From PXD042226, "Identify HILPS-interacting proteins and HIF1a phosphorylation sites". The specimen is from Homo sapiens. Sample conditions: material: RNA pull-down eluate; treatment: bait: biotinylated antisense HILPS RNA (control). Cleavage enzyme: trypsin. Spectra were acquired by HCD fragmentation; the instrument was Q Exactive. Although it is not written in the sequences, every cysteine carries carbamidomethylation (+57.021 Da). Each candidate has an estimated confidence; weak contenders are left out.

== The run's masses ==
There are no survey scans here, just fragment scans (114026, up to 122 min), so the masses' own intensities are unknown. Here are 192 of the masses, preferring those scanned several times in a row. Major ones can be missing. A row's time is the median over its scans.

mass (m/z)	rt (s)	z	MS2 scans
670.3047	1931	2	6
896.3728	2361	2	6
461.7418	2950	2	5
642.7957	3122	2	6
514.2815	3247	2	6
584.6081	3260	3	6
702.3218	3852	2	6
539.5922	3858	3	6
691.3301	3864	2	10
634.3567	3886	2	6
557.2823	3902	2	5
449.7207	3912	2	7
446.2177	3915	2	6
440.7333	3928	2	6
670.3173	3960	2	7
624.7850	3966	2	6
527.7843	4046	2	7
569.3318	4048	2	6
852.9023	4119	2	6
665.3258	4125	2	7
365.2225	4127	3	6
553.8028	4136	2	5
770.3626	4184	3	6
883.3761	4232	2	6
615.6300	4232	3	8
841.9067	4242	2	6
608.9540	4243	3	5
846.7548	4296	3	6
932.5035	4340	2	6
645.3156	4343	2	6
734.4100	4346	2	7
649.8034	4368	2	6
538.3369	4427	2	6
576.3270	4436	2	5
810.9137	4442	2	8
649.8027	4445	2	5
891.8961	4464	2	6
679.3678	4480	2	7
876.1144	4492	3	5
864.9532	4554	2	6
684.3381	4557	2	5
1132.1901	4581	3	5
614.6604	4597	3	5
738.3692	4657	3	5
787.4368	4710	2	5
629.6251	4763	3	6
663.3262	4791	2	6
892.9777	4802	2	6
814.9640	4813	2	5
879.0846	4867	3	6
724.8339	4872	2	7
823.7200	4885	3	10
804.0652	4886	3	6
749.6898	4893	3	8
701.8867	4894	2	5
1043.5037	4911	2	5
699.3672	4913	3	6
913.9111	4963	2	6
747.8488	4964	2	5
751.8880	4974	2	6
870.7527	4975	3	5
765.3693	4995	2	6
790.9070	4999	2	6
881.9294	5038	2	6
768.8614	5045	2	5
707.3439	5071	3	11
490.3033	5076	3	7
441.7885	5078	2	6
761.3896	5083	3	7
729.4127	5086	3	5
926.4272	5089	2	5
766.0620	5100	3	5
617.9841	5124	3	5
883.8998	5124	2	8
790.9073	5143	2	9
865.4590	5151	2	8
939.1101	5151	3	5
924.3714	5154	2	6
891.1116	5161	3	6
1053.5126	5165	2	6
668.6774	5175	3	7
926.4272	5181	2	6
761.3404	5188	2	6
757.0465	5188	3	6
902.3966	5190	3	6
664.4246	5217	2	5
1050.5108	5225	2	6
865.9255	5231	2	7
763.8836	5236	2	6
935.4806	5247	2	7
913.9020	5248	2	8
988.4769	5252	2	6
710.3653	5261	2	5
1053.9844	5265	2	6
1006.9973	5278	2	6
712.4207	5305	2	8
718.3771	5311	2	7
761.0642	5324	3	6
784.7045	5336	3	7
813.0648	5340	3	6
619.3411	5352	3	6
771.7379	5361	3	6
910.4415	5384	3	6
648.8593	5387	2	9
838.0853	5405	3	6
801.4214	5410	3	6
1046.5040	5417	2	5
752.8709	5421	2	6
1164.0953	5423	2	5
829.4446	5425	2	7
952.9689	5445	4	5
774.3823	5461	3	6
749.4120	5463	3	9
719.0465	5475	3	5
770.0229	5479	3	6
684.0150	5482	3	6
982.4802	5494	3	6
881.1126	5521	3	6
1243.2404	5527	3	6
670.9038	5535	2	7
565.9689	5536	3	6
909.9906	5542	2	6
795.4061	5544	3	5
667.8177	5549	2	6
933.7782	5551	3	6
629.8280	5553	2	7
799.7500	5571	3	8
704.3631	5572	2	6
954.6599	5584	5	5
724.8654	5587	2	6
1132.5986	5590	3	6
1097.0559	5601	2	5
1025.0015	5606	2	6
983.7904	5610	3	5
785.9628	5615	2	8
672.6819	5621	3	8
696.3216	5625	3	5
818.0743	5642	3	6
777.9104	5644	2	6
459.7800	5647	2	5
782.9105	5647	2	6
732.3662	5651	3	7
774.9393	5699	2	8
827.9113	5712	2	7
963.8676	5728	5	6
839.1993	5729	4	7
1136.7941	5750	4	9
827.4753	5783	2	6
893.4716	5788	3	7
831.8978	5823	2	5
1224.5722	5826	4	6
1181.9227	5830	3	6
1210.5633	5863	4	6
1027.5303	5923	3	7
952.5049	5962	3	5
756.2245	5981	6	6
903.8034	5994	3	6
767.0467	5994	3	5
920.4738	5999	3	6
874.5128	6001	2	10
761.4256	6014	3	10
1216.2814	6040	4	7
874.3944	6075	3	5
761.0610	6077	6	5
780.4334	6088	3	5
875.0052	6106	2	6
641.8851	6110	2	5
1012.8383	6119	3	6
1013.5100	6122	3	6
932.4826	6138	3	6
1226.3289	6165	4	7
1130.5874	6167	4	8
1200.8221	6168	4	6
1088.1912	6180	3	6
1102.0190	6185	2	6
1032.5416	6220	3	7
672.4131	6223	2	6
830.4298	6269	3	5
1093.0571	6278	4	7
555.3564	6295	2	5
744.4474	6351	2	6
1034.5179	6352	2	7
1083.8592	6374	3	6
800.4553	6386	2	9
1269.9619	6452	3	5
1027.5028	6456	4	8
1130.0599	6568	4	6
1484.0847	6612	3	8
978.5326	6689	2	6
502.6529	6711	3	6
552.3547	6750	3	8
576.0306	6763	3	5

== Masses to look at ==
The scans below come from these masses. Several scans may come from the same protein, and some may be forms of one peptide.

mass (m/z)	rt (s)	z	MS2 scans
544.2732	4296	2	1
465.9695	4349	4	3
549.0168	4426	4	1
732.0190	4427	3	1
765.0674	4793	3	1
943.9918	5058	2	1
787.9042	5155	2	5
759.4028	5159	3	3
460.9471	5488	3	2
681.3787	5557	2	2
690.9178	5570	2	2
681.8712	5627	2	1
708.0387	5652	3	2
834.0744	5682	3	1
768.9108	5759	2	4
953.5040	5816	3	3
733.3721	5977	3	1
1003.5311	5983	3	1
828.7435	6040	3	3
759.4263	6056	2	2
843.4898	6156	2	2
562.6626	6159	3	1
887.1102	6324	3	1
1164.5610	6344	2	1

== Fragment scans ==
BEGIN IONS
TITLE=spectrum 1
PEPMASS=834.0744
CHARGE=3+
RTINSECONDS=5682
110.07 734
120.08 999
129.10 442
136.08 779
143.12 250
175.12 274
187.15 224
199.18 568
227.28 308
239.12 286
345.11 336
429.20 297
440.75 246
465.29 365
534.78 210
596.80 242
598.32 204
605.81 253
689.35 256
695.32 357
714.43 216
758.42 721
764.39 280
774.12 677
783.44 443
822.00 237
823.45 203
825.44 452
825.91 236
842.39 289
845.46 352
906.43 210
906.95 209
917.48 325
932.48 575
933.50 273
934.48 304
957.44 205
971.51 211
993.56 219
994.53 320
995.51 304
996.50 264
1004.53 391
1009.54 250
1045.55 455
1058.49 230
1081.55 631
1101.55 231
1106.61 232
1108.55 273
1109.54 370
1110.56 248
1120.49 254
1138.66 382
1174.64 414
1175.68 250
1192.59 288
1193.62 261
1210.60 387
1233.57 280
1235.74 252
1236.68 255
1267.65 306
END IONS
Candidate: RFQAQTLGTTYIYDFPEM(+15.99)FR (90%)
Matched peaks:
m/z 175.12: y1 +R
m/z 695.32: y5
m/z 842.39: y6 +F
m/z 1120.49: y8 +YD
m/z 1233.57: y9 +I
m/z 845.46: b7
m/z 1267.65: b11
m/z 120.08: imm(F)
m/z 136.08: imm(Y)

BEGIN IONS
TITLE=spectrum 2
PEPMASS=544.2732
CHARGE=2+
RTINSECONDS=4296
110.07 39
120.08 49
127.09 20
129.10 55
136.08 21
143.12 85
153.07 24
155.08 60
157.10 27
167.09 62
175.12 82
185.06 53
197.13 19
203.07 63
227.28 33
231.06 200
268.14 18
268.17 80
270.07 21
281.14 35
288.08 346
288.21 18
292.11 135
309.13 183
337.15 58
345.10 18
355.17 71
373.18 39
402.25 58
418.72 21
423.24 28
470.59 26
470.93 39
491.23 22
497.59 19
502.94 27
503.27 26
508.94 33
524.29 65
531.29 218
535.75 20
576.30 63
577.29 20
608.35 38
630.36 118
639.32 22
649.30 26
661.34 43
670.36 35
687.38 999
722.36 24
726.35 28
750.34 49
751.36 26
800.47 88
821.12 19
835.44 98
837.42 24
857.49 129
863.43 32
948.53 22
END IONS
Candidate: DDGLGVENLR (99%)
Matched peaks:
m/z 175.12: y1 +R
m/z 288.21: y2 +L
m/z 402.25: y3 +N
m/z 531.29: y4 +E
m/z 630.36: y5 +V
m/z 687.38: y6 +G
m/z 800.47: y7 +L
m/z 857.49: y8 +G
m/z 231.06: b2 +DD
m/z 288.08: b3 +G
m/z 670.36: y6-NH3
m/z 270.07: b3-H2O
m/z 203.07: a2
m/z 129.10: int GV-CO
m/z 157.10: int GV

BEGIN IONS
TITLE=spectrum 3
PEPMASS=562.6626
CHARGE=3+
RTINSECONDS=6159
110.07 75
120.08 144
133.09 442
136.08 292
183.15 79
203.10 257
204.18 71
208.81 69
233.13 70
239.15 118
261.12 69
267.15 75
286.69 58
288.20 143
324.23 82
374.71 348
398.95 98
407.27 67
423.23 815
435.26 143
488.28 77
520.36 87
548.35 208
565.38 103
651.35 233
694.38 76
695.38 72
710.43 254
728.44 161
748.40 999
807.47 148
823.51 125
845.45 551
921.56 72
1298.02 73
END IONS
Candidate: QPILIYIPPYAELR (99%)
Matched peaks:
m/z 288.20: y2 +LR
m/z 488.28: y4 +AE
m/z 651.35: y5 +Y
m/z 748.40: y6 +P
m/z 374.71: y6^2+
m/z 845.45: y7 +P
m/z 423.23: y7^2+
m/z 565.38: b5
m/z 728.44: b6 +Y
m/z 435.26: b4-NH3
m/z 548.35: b5-NH3
m/z 710.43: b6-H2O
m/z 823.51: b7-H2O
m/z 233.13: int PY-CO
m/z 261.12: int PY
m/z 324.23: int PIL
m/z 136.08: imm(Y)

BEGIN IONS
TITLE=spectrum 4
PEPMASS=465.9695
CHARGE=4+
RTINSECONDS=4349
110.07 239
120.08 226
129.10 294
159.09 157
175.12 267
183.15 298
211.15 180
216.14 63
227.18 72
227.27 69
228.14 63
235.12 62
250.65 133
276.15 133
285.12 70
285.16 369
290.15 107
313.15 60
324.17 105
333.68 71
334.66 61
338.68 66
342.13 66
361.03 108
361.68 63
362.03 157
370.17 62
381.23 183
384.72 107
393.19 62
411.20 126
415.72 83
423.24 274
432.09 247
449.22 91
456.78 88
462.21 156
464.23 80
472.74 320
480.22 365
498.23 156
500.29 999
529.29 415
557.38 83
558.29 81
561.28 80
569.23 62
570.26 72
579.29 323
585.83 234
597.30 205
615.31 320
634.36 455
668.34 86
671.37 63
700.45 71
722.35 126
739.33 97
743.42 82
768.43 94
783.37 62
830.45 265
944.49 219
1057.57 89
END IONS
Candidate: HM(+15.99)FHVAWVDPEDPHK (90%)
Matched peaks:
m/z 381.23: y3 +PHK
m/z 313.15: y5^2+ +ED
m/z 722.35: y6 +P
m/z 361.68: y6^2+
m/z 569.23: b4
m/z 285.12: b4^2+
m/z 334.66: b5^2+ +V
m/z 739.33: b6 +A
m/z 370.17: b6^2+
m/z 570.26: b9^2+ +WVD
m/z 129.10: y1-H2O
m/z 110.07: imm(H)
m/z 120.08: imm(F)
m/z 159.09: imm(W)
Probable co-eluting peptide: SVHSSVPLLNSKDPIDR, 4+, precursor 466.76. Ions: y1 175.12, y2 290.15, b3 324.17, b4 411.20, b5 498.23, y4 500.29, b6 597.30, y5 615.31, y7 830.45, y9 1057.57

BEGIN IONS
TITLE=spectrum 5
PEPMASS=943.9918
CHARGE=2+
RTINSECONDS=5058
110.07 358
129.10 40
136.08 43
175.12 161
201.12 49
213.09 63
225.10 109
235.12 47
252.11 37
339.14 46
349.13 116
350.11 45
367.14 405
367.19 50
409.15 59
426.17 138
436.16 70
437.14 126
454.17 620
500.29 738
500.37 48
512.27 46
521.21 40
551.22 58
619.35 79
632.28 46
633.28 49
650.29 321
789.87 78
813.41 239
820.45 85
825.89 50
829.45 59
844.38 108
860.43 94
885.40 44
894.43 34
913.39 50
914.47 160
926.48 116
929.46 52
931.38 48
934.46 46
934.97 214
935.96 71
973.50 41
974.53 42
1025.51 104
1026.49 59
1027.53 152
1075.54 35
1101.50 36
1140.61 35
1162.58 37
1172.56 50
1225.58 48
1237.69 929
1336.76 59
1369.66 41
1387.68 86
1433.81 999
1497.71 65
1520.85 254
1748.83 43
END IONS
Candidate: DNHSPVPIITPTDPIDR (99%)
Matched peaks:
m/z 175.12: y1 +R
m/z 500.29: y4 +PID
m/z 813.41: y7 +PTD
m/z 914.47: y8 +T
m/z 1027.53: y9 +I
m/z 1237.69: y11 +PI
m/z 619.35: y11^2+
m/z 1336.76: y12 +V
m/z 1433.81: y13 +P
m/z 1520.85: y14 +S
m/z 829.45: y15^2+ +H
m/z 367.14: b3 +DNH
m/z 454.17: b4 +S
m/z 551.22: b5 +P
m/z 650.29: b6 +V
m/z 860.43: b8 +PI
m/z 973.50: b9 +I
m/z 1387.68: b13
m/z 820.45: y15-H2O^2+
m/z 349.13: b3-H2O
m/z 350.11: b3-NH3
m/z 436.16: b4-H2O
m/z 437.14: b4-NH3
m/z 632.28: b6-H2O
m/z 1369.66: b13-H2O
m/z 339.14: a3
m/z 426.17: a4
m/z 934.97: p-H2O^2+
m/z 213.09: int DP
m/z 225.10: int HS
m/z 252.11: int NH
m/z 110.07: imm(H)

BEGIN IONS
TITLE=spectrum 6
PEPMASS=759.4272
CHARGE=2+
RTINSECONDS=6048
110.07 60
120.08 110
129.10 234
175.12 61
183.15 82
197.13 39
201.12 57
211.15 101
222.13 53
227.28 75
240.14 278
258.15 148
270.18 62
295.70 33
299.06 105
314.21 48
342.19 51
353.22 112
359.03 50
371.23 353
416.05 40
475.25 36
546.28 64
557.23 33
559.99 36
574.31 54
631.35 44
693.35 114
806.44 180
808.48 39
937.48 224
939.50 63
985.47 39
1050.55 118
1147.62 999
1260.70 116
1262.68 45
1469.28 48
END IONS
Candidate: EKLPLMIFANWR (90%)
Matched peaks:
m/z 175.12: y1 +R
m/z 693.35: y5
m/z 806.44: y6 +I
m/z 937.48: y7 +M
m/z 1050.55: y8 +L
m/z 1147.62: y9 +P
m/z 574.31: y9^2+
m/z 1260.70: y10 +L
m/z 258.15: b2 +EK
m/z 371.23: b3 +L
m/z 240.14: b2-H2O
m/z 353.22: b3-H2O
m/z 808.48: b7-NH3
m/z 183.15: int LP-CO
m/z 211.15: int LP
m/z 120.08: imm(F)

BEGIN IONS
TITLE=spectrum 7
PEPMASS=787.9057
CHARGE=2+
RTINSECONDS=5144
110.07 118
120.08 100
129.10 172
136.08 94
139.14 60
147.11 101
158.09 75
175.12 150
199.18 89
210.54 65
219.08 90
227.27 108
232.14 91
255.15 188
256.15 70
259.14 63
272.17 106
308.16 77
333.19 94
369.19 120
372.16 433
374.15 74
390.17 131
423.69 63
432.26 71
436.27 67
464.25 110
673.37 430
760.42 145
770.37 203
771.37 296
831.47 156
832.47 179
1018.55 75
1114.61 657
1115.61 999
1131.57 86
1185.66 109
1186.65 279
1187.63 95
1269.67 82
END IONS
Candidate: EIM(+15.99)APWAQTVVTGR (99%)
Matched peaks:
m/z 175.12: y1 +R
m/z 232.14: y2 +G
m/z 333.19: y3 +T
m/z 432.26: y4 +V
m/z 831.47: y8
m/z 1114.61: y10 +PW
m/z 1185.66: y11 +A
m/z 390.17: b3 +EIM(+15.99)
m/z 158.09: y1-NH3
m/z 372.16: b3-H2O

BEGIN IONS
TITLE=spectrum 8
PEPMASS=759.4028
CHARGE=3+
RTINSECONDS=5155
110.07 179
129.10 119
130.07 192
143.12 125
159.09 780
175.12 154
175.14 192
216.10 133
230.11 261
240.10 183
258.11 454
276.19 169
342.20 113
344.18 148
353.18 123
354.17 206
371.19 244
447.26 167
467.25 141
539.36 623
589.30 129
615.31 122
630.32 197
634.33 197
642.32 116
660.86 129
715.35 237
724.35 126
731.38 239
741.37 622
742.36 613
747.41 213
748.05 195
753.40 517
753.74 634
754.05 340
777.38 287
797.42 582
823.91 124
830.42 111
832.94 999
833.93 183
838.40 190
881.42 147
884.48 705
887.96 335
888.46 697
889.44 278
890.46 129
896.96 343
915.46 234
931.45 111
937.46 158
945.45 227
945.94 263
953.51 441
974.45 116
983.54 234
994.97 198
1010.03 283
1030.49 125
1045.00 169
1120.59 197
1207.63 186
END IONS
Candidate: QEILQASGELSHVHIQSMLR (99%)
Matched peaks:
m/z 175.12: y1 +R
m/z 634.33: y5
m/z 747.41: y6 +I
m/z 884.48: y7 +H
m/z 983.54: y8 +V
m/z 1120.59: y9 +H
m/z 1207.63: y10 +S
m/z 660.86: y11^2+ +L
m/z 797.42: y14^2+ +SGE
m/z 832.94: y15^2+ +A
m/z 896.96: y16^2+ +Q
m/z 953.51: y17^2+ +L
m/z 1010.03: y18^2+ +I
m/z 258.11: b2 +QE
m/z 371.19: b3 +I
m/z 887.96: y16-H2O^2+
m/z 888.46: y16-NH3^2+
m/z 240.10: b2-H2O
m/z 353.18: b3-H2O
m/z 354.17: b3-NH3
m/z 467.25: b4-NH3
m/z 230.11: a2
m/z 753.40: p-H2O^3+
m/z 216.10: int QS
m/z 110.07: imm(H)

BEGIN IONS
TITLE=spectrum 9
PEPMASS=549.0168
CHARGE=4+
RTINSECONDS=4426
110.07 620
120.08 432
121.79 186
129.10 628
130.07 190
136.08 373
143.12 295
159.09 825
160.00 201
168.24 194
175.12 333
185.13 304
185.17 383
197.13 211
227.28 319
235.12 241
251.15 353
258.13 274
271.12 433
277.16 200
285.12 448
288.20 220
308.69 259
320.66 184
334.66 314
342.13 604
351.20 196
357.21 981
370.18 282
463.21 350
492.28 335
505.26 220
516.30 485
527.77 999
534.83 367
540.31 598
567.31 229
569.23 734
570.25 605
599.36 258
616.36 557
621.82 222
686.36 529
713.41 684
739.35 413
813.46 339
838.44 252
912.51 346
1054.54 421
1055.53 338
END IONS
Relative to scan 4, the neutral mass is about 332.19 Da heavier. The peaks in common include scan 4's b4, b4^2+, b5^2+, b6, b6^2+ and b9^2+. Moved by the same mass, divided by the ion's charge: scan 4's y3 to 713.41 (y6 here), y6 to 1054.54 (y9 here), y6^2+ to 527.77 (y9^2+ here).
Candidate: HM(+15.99)FHVAWVDPEDPHKGFK (90%)
Matched peaks:
m/z 351.20: y3 +GFK
m/z 616.36: y5 +HK
m/z 308.69: y5^2+
m/z 713.41: y6 +P
m/z 357.21: y6^2+
m/z 1054.54: y9 +PED
m/z 527.77: y9^2+
m/z 569.23: b4
m/z 285.12: b4^2+
m/z 334.66: b5^2+ +V
m/z 739.35: b6 +A
m/z 370.18: b6^2+
m/z 463.21: b7^2+ +W
m/z 570.25: b9^2+ +VD
m/z 129.10: y1-H2O
m/z 235.12: int PH
m/z 258.13: int AW
m/z 342.13: int DPE
m/z 567.31: int PHKGF
m/z 110.07: imm(H)
m/z 120.08: imm(F)
m/z 159.09: imm(W)

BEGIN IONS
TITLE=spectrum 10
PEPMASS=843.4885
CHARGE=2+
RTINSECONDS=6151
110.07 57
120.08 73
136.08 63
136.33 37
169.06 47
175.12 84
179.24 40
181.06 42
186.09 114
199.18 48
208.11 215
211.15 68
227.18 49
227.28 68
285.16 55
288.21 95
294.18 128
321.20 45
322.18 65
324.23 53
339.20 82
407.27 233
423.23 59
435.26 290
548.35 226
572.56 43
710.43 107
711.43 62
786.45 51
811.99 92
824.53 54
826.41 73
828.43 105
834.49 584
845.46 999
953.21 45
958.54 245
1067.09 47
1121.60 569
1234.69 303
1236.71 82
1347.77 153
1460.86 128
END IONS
The same neutral mass as scan 3, in a different charge state and at about the same time. Recurring here: that scan's y2, y7 and y7^2+.
Candidate: QPILIYIPPYAELR (99%)
Matched peaks:
m/z 175.12: y1 +R
m/z 288.21: y2 +L
m/z 845.46: y7
m/z 423.23: y7^2+
m/z 958.54: y8 +I
m/z 1121.60: y9 +Y
m/z 1234.69: y10 +I
m/z 1347.77: y11 +L
m/z 1460.86: y12 +I
m/z 339.20: b3 +QPI
m/z 828.43: y7-NH3
m/z 208.11: b2-H2O
m/z 321.20: b3-H2O
m/z 322.18: b3-NH3
m/z 435.26: b4-NH3
m/z 548.35: b5-NH3
m/z 710.43: b6-H2O
m/z 834.49: p-H2O^2+
m/z 199.18: int IL-CO
m/z 211.15: int PI
m/z 227.18: int IL
m/z 136.08: imm(Y)

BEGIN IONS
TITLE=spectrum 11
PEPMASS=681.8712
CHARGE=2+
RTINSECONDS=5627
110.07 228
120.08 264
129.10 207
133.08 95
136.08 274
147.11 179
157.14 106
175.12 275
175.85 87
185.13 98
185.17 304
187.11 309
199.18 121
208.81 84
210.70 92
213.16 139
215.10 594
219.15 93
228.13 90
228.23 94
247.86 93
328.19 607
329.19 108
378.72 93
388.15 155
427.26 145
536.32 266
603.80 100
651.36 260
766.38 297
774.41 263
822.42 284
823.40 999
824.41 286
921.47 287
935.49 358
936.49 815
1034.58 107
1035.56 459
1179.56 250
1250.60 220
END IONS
Candidate: DVIVIGN(+0.98)DITFR (99%)
Matched peaks:
m/z 175.12: y1 +R
m/z 536.32: y4 +ITF
m/z 651.36: y5 +D
m/z 766.38: y6 +N(+0.98)
m/z 823.40: y7 +G
m/z 936.49: y8 +I
m/z 1035.56: y9 +V
m/z 215.10: b2 +DV
m/z 328.19: b3 +I
m/z 427.26: b4 +V
m/z 187.11: a2
m/z 185.17: int VI-CO
m/z 213.16: int VI
m/z 120.08: imm(F)

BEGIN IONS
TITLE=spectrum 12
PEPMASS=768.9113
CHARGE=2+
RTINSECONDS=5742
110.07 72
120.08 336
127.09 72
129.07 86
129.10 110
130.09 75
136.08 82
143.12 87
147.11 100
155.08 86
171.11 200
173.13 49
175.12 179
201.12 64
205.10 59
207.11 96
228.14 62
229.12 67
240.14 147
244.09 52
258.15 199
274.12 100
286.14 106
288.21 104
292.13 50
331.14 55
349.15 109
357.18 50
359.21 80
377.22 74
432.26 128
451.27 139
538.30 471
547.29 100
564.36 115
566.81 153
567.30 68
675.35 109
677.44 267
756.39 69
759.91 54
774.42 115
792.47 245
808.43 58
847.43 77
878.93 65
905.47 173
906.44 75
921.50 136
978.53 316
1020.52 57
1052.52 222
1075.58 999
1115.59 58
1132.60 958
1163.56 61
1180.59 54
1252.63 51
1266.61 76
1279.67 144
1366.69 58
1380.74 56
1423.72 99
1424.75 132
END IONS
Candidate: IGSFGPGEDLLYLR (99%)
Matched peaks:
m/z 175.12: y1 +R
m/z 288.21: y2 +L
m/z 451.27: y3 +Y
m/z 564.36: y4 +L
m/z 677.44: y5 +L
m/z 792.47: y6 +D
m/z 921.50: y7 +E
m/z 978.53: y8 +G
m/z 1075.58: y9 +P
m/z 538.30: y9^2+
m/z 1132.60: y10 +G
m/z 566.81: y10^2+
m/z 1279.67: y11 +F
m/z 1366.69: y12 +S
m/z 1423.72: y13 +G
m/z 171.11: b2 +IG
m/z 258.15: b3 +S
m/z 1115.59: y10-NH3
m/z 675.35: y12-NH3^2+
m/z 240.14: b3-H2O
m/z 143.12: a2
m/z 759.91: p-H2O^2+
m/z 127.09: int GP-CO
m/z 155.08: int GP
m/z 201.12: int DL-CO
m/z 205.10: int FG
m/z 229.12: int DL
m/z 274.12: int GSF-H2O
m/z 292.13: int GSF
m/z 349.15: int GSFG
m/z 120.08: imm(F)
m/z 136.08: imm(Y)

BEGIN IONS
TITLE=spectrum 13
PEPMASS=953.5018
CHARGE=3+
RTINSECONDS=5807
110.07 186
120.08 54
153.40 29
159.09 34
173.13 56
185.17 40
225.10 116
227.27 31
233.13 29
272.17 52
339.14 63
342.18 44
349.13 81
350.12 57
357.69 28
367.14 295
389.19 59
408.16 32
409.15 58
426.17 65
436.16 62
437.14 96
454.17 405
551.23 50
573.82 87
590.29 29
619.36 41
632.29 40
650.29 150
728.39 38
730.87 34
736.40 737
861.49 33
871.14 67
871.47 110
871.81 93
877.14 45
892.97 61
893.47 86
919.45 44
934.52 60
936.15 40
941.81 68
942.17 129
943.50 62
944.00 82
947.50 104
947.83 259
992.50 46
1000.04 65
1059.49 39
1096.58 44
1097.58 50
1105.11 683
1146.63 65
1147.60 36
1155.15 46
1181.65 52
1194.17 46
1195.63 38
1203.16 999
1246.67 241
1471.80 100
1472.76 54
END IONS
Compared with scan 5, the neutral mass is about 971.51 Da heavier. Recurring here: that scan's b3, b4, b5 and b6. Moved by the same mass, divided by the ion's charge: scan 5's y1 to 1146.63 (y9 here), y4 to 1471.80 (y12 here), y11^2+ to 1105.11 (y19^2+ here).
Candidate: DNHSPVPIITPTDPIDREIEFLPSR (90%)
Matched peaks:
m/z 619.36: y5
m/z 861.49: y7 +IE
m/z 1146.63: y9 +RE
m/z 573.82: y9^2+
m/z 1471.80: y12 +PID
m/z 736.40: y12^2+
m/z 892.97: y15^2+ +PTD
m/z 943.50: y16^2+ +T
m/z 1000.04: y17^2+ +I
m/z 1105.11: y19^2+ +PI
m/z 1203.16: y21^2+ +PV
m/z 1246.67: y22^2+ +S
m/z 877.14: y23^3+ +H
m/z 367.14: b3 +DNH
m/z 454.17: b4 +S
m/z 551.23: b5 +P
m/z 650.29: b6 +V
m/z 342.18: y3-NH3
m/z 1096.58: y19-NH3^2+
m/z 1194.17: y21-H2O^2+
m/z 349.13: b3-H2O
m/z 350.12: b3-NH3
m/z 436.16: b4-H2O
m/z 437.14: b4-NH3
m/z 632.29: b6-H2O
m/z 339.14: a3
m/z 426.17: a4
m/z 947.50: p-H2O^3+
m/z 947.83: p-NH3^3+
m/z 225.10: int HS
m/z 110.07: imm(H)
m/z 120.08: imm(F)
m/z 893.47: y15^2+ isotope

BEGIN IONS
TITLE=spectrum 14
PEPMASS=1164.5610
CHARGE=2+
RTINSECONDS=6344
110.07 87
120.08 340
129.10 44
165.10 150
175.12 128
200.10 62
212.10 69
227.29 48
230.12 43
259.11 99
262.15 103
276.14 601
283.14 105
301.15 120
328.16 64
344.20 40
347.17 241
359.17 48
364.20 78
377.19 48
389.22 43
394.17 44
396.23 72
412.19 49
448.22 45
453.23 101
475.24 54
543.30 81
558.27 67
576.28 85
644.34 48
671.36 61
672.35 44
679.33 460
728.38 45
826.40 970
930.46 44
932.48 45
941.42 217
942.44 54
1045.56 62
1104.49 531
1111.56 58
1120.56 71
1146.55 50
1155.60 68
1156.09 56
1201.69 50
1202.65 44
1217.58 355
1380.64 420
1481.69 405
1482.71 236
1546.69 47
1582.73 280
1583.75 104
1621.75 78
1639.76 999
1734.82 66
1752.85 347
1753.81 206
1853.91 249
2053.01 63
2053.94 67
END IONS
Candidate: FQAQTLGTTYIYDFPEMFR (99%)
Matched peaks:
m/z 175.12: y1 +R
m/z 453.23: y3 +MF
m/z 679.33: y5 +PE
m/z 826.40: y6 +F
m/z 941.42: y7 +D
m/z 1104.49: y8 +Y
m/z 1217.58: y9 +I
m/z 1380.64: y10 +Y
m/z 1481.69: y11 +T
m/z 1582.73: y12 +T
m/z 1639.76: y13 +G
m/z 1752.85: y14 +L
m/z 1853.91: y15 +T
m/z 2053.01: y17 +AQ
m/z 276.14: b2 +FQ
m/z 347.17: b3 +A
m/z 475.24: b4 +Q
m/z 576.28: b5 +T
m/z 1111.56: b10
m/z 1621.75: y13-H2O
m/z 1734.82: y14-H2O
m/z 259.11: b2-NH3
m/z 558.27: b5-H2O
m/z 671.36: b6-H2O
m/z 672.35: b6-NH3
m/z 728.38: b7-H2O
m/z 930.46: b9-H2O
m/z 200.10: int QA
m/z 212.10: int QT-H2O
m/z 230.12: int QT
m/z 283.14: int AQT-H2O
m/z 301.15: int AQT
m/z 328.16: int QAQ
m/z 120.08: imm(F)

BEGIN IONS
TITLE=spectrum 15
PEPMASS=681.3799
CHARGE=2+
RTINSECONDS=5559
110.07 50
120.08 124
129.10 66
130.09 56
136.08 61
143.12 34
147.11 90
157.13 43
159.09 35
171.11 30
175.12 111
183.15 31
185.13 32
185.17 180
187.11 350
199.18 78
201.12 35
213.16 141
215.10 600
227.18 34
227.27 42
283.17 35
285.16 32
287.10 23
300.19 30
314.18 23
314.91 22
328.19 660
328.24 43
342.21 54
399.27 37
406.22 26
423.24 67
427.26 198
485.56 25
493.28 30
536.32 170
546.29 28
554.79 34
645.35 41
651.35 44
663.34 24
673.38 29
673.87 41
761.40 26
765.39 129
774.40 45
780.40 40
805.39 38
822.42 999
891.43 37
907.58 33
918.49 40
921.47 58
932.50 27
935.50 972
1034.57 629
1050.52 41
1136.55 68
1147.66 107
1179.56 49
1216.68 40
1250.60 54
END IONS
Relative to scan 11, this peptide measures about 0.98 Da lighter. Recurring here: scan 11's b2, b3, b4, y1, y4 and y5. Moved by the same mass: that scan's y6 to 765.39, y7 to 822.42, y8 to 935.50, y9 to 1034.57.
Candidate: DVIVIGNDITFR (99%)
Matched peaks:
m/z 175.12: y1 +R
m/z 423.24: y3 +TF
m/z 536.32: y4 +I
m/z 651.35: y5 +D
m/z 765.39: y6 +N
m/z 822.42: y7 +G
m/z 935.50: y8 +I
m/z 1034.57: y9 +V
m/z 1147.66: y10 +I
m/z 215.10: b2 +DV
m/z 328.19: b3 +I
m/z 427.26: b4 +V
m/z 805.39: y7-NH3
m/z 187.11: a2
m/z 300.19: a3
m/z 143.12: int IG-CO
m/z 171.11: int IG
m/z 185.17: int VI-CO
m/z 213.16: int VI
m/z 285.16: int IGN
m/z 120.08: imm(F)

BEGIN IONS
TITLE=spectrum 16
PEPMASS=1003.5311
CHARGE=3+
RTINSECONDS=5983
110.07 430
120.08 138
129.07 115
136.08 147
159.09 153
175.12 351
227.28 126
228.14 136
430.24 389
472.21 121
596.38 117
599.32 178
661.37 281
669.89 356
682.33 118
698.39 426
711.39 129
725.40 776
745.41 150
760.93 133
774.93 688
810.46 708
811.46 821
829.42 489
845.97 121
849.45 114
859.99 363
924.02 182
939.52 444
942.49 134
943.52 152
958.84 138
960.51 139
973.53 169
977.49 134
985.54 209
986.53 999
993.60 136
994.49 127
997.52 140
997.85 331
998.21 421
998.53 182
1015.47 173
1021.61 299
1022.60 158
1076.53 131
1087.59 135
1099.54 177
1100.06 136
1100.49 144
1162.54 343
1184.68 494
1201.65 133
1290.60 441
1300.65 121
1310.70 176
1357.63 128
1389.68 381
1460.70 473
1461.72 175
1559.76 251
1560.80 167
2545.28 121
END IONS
Candidate: AREDLLLPIYHQVAVQFADFHDTPGR (90%)
Matched peaks:
m/z 175.12: y1 +R
m/z 430.24: y4 +TPG
m/z 682.33: y6 +HD
m/z 829.42: y7 +F
m/z 1015.47: y9 +AD
m/z 1162.54: y10 +F
m/z 1290.60: y11 +Q
m/z 1389.68: y12 +V
m/z 1460.70: y13 +A
m/z 1559.76: y14 +V
m/z 994.49: y17^2+ +YHQ
m/z 1099.54: y19^2+ +PI
m/z 472.21: b4
m/z 698.39: b6 +LL
m/z 811.46: b7 +L
m/z 1021.61: b9 +PI
m/z 1184.68: b10 +Y
m/z 661.37: b11^2+ +H
m/z 725.40: b12^2+ +Q
m/z 774.93: b13^2+ +V
m/z 810.46: b14^2+ +A
m/z 859.99: b15^2+ +V
m/z 924.02: b16^2+ +Q
m/z 997.52: p-H2O^3+
m/z 997.85: p-NH3^3+
m/z 228.14: int QV
m/z 110.07: imm(H)
m/z 120.08: imm(F)
m/z 136.08: imm(Y)

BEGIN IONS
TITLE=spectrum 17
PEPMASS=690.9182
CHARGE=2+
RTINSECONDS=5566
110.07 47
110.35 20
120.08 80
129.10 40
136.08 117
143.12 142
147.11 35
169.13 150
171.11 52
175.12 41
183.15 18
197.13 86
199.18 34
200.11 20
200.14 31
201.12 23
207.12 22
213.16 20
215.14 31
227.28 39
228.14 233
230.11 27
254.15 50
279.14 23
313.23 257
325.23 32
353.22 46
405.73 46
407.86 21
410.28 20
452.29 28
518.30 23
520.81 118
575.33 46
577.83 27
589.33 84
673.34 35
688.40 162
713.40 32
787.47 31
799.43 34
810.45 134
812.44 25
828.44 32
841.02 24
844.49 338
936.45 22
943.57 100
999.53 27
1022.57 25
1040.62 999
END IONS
Candidate: LGGIPVGVIAVETR (99%)
Matched peaks:
m/z 175.12: y1 +R
m/z 688.40: y6
m/z 787.47: y7 +V
m/z 844.49: y8 +G
m/z 943.57: y9 +V
m/z 1040.62: y10 +P
m/z 520.81: y10^2+
m/z 171.11: b2 +LG
m/z 228.14: b3 +G
m/z 143.12: a2
m/z 200.14: a3
m/z 169.13: int PV-CO
m/z 197.13: int PV
m/z 213.16: int VI
m/z 254.15: int PVG
m/z 353.22: int PVGV

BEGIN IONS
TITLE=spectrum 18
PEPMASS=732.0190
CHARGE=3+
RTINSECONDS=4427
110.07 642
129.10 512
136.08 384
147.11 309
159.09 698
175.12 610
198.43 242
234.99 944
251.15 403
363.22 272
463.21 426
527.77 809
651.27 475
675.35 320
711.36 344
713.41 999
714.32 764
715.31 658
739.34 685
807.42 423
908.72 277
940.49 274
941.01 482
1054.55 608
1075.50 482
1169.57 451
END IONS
Candidate: HM(+15.99)FHVAWVDPEDPHKGFK at M+1 (65%); HMFH(+15.99)VAWVDPEDPHKGFK at M+1 (10%); H(+15.99)MFHVAWVDPEDPHKGFK at M+1 (10%)
Same sequence; the site is what is uncertain.
Matched peaks (best match):
m/z 147.11: y1 +K
m/z 1054.55: y9
m/z 527.77: y9^2+
m/z 1169.57: y10 +D
m/z 739.34: b6
m/z 463.21: b7^2+ +W
m/z 129.10: y1-H2O
m/z 675.35: b6-CH4SO
m/z 363.22: int PHK
m/z 110.07: imm(H)
m/z 159.09: imm(W)

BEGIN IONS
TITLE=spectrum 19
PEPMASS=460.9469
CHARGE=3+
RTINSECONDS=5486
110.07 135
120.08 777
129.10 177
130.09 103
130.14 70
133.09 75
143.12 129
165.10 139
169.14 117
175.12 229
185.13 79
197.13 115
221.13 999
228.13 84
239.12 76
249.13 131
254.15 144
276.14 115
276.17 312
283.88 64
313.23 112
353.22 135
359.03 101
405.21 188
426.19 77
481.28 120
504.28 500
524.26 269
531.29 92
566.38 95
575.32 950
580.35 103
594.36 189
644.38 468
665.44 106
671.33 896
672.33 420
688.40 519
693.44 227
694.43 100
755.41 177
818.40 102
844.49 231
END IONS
Same neutral mass as scan 17, at another charge. The peaks in common include scan 17's b3, y1, y6 and y8.
Candidate: LGGIPVGVIAVETR (99%)
Matched peaks:
m/z 175.12: y1 +R
m/z 276.17: y2 +T
m/z 405.21: y3 +E
m/z 504.28: y4 +V
m/z 575.32: y5 +A
m/z 688.40: y6 +I
m/z 844.49: y8 +GV
m/z 228.13: b3 +LGG
m/z 594.36: b7
m/z 693.44: b8 +V
m/z 143.12: a2
m/z 665.44: a8
m/z 254.15: int PVG

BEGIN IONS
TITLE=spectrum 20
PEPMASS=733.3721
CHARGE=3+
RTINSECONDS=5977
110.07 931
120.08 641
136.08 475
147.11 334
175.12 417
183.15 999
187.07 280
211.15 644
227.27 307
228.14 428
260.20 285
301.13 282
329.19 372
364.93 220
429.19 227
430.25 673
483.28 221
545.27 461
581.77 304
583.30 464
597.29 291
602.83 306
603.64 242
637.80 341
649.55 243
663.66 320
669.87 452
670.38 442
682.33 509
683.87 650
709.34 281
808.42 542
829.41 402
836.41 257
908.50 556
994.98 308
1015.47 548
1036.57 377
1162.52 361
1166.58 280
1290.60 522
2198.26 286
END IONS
Relative to scan 16, this peptide measures about 810.48 Da lighter. Shared peaks include that scan's y1, y4, y6, y7, y9, y10 and y11.
Candidate: PIYHQVAVQFADFHDTPGR (99%)
Matched peaks:
m/z 175.12: y1 +R
m/z 329.19: y3 +PG
m/z 430.25: y4 +T
m/z 545.27: y5 +D
m/z 682.33: y6 +H
m/z 829.41: y7 +F
m/z 1015.47: y9 +AD
m/z 1162.52: y10 +F
m/z 581.77: y10^2+
m/z 1290.60: y11 +Q
m/z 211.15: b2 +PI
m/z 908.50: b8
m/z 1036.57: b9 +Q
m/z 183.15: a2
m/z 187.07: int AD
m/z 228.14: int QV
m/z 301.13: int YH
m/z 429.19: int YHQ
m/z 110.07: imm(H)
m/z 120.08: imm(F)
m/z 136.08: imm(Y)

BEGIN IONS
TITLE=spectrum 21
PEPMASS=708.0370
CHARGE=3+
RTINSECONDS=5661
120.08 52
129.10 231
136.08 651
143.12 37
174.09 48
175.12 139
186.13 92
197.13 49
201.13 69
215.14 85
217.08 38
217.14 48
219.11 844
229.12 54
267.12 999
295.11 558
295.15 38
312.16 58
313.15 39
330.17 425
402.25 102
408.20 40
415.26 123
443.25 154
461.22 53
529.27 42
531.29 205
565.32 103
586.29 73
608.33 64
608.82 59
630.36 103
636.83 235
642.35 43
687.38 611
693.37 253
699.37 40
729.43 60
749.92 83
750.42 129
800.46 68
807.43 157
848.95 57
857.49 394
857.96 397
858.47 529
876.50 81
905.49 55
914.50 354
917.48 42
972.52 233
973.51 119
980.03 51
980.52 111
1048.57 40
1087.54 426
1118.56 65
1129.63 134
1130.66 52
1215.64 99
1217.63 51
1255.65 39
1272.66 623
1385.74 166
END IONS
Relative to scan 2, the neutral mass is about 1034.56 Da heavier. Recurring here: that scan's y1, y3, y4, y5, y6, y7 and y8.
Candidate: YMITDIIGKDDGLGVENLR (99%)
Matched peaks:
m/z 175.12: y1 +R
m/z 402.25: y3 +NL
m/z 531.29: y4 +E
m/z 630.36: y5 +V
m/z 687.38: y6 +G
m/z 800.46: y7 +L
m/z 857.49: y8 +G
m/z 972.52: y9 +D
m/z 1087.54: y10 +D
m/z 1215.64: y11 +K
m/z 608.33: y11^2+
m/z 1272.66: y12 +G
m/z 636.83: y12^2+
m/z 1385.74: y13 +I
m/z 693.37: y13^2+
m/z 749.92: y14^2+ +I
m/z 807.43: y15^2+ +D
m/z 857.96: y16^2+ +T
m/z 914.50: y17^2+ +I
m/z 980.03: y18^2+ +M
m/z 295.11: b2 +YM
m/z 408.20: b3 +I
m/z 1255.65: y12-NH3
m/z 848.95: y16-H2O^2+
m/z 905.49: y17-H2O^2+
m/z 267.12: a2
m/z 186.13: int GK
m/z 197.13: int IT-H2O
m/z 201.13: int DI-CO
m/z 215.14: int IT
m/z 217.08: int TD
m/z 229.12: int DI
m/z 312.16: int ITD-H2O
m/z 330.17: int ITD
m/z 443.25: int ITDI
m/z 136.08: imm(Y)
m/z 750.42: y14^2+ isotope

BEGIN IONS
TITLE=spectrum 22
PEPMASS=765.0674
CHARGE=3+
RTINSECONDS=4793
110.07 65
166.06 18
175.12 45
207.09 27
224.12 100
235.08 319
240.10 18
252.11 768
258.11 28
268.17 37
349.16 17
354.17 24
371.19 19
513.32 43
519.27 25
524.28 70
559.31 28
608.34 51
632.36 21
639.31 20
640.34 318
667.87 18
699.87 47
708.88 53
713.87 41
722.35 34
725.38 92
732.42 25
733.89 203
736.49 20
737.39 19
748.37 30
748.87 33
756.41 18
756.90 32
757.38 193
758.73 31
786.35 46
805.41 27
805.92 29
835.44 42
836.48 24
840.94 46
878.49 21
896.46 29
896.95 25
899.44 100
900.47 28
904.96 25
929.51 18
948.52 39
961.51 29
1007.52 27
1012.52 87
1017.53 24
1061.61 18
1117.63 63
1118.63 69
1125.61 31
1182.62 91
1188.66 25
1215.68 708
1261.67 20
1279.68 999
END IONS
Candidate: QEILQASGELSHVHIQSM(+15.99)LR at M+1 (80%); QEILQASGELSHVH(+15.99)IQSMLR at M+1 (5%)
Same sequence; the site is what is uncertain.
Matched peaks (best match):
m/z 175.12: y1 +R
m/z 900.47: y7
m/z 805.41: y14^2+
m/z 840.94: y15^2+ +A
m/z 904.96: y16^2+ +Q
m/z 961.51: y17^2+ +L
m/z 258.11: b2 +QE
m/z 371.19: b3 +I
m/z 836.48: y7-CH4SO
m/z 896.46: y16-NH3^2+
m/z 929.51: y17-CH4SO^2+
m/z 240.10: b2-H2O
m/z 354.17: b3-NH3
m/z 758.73: p-H2O^3+
m/z 110.07: imm(H)
m/z 805.92: y14^2+ isotope

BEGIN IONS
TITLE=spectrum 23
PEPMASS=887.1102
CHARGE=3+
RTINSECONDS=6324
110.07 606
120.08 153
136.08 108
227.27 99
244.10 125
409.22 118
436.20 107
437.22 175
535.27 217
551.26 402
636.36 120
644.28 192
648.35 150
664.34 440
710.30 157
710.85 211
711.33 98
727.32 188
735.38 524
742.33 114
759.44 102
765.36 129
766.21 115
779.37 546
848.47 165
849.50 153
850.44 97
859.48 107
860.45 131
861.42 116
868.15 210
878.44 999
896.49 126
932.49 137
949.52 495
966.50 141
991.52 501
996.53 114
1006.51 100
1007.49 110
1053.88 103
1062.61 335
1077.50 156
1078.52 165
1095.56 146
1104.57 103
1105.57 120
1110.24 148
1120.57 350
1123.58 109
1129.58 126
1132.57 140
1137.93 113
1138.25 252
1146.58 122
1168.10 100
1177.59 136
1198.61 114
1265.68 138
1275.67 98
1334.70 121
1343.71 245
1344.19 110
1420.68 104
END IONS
Candidate: GSGM(+15.99)IAGESSLAYNEIITISLVTCR at M+1 (55%); GSGM(+15.99)IAGESSLAYEEIVTISLVTCR (35%)
Different peptides fit this precursor.
Matched peaks (best match):
m/z 436.20: y3 +TCR
m/z 535.27: y4 +V
m/z 648.35: y5 +L
m/z 735.38: y6 +S
m/z 848.47: y7 +I
m/z 949.52: y8 +T
m/z 1062.61: y9 +I
m/z 1077.50: b12
m/z 932.49: y8-NH3
m/z 1146.58: y21-H2O^2+
m/z 136.08: imm(Y)

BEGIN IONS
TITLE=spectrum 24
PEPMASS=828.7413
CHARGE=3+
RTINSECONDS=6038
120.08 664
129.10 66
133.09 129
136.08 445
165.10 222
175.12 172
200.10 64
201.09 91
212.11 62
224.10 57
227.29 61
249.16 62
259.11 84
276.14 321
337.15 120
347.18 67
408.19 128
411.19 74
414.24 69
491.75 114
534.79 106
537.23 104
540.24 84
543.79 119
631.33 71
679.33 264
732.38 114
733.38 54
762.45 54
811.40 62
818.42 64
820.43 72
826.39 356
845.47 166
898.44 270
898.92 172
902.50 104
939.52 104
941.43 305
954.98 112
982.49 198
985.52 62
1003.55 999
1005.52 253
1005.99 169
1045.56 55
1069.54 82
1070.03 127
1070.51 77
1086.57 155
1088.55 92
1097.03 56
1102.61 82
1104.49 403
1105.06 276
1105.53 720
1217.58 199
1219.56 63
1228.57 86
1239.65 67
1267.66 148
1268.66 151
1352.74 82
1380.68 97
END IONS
Compared with scan 1, this peptide measures about 16.00 Da lighter. The peaks in common include scan 1's b7, b11 and y1. Shifted by that mass: that scan's y5 to 679.33, y6 to 826.39, y8 to 1104.49, y9 to 1217.58.
Candidate: RFQAQTLGTTYIYDFPEMFR (99%)
Matched peaks:
m/z 175.12: y1 +R
m/z 679.33: y5
m/z 826.39: y6 +F
m/z 941.43: y7 +D
m/z 1104.49: y8 +Y
m/z 1217.58: y9 +I
m/z 631.33: b5
m/z 732.38: b6 +T
m/z 845.47: b7 +L
m/z 902.50: b8 +G
m/z 1003.55: b9 +T
m/z 1267.66: b11 +TY
m/z 982.49: y16-H2O^2+
m/z 414.24: b7-H2O^2+
m/z 985.52: b9-H2O
m/z 1086.57: b10-H2O
m/z 543.79: b10-H2O^2+
m/z 200.10: int QA
m/z 276.14: int FQ
m/z 347.18: int FQA
m/z 120.08: imm(F)
m/z 136.08: imm(Y)
m/z 1268.66: b11 isotope

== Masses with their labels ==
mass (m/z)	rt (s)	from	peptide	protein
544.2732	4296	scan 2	DDGLGVENLR	ACACB
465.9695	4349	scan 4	HM(+15.99)FHVAWVDPEDPHK	ACACB
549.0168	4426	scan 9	HM(+15.99)FHVAWVDPEDPHKGFK	ACACB
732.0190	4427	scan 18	HM(+15.99)FHVAWVDPEDPHKGFK at M+1 (site uncertain)	ACACB
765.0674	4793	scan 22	QEILQASGELSHVHIQSM(+15.99)LR at M+1 (site uncertain)	ACACB
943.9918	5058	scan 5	DNHSPVPIITPTDPIDR	ACACB
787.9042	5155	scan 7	EIM(+15.99)APWAQTVVTGR	ACACB
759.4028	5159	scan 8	QEILQASGELSHVHIQSMLR	ACACB
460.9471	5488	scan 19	LGGIPVGVIAVETR	ACACB
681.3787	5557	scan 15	DVIVIGNDITFR	ACACB
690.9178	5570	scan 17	LGGIPVGVIAVETR	ACACB
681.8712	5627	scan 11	DVIVIGN(+0.98)DITFR	ACACB
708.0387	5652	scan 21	YMITDIIGKDDGLGVENLR	ACACB
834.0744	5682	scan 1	RFQAQTLGTTYIYDFPEM(+15.99)FR	ACACB
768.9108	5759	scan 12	IGSFGPGEDLLYLR	ACACB
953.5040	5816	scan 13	DNHSPVPIITPTDPIDREIEFLPSR	ACACB
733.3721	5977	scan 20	PIYHQVAVQFADFHDTPGR	ACACB
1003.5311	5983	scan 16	AREDLLLPIYHQVAVQFADFHDTPGR	ACACB
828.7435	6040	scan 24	RFQAQTLGTTYIYDFPEMFR	ACACB
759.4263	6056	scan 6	EKLPLMIFANWR	ACACB
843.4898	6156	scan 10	QPILIYIPPYAELR	ACACB
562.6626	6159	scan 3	QPILIYIPPYAELR	ACACB
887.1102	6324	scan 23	GSGM(+15.99)IAGESSLAYNEIITISLVTCR at M+1 (uncertain)	ACACA, if the peptide is right
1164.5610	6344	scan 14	FQAQTLGTTYIYDFPEMFR	ACACB

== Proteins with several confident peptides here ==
- Scans 1, 2, 3, 4, 5, 6, 7, 8, 9, 10, 11, 12, 13, 14, 15, 16, 17, 18, 19, 20, 21, 22 and 24: 17 peptides of Acetyl-CoA carboxylase 2 (ACACB, O00763). These scans cover residues 1706-1725, 1787-1812, 1843-1860, 1891-1909, 2016-2040, 2073-2086, 2089-2102, 2147-2158, 2187-2200, 2281-2306 and 2341-2360 of its 2458 residues.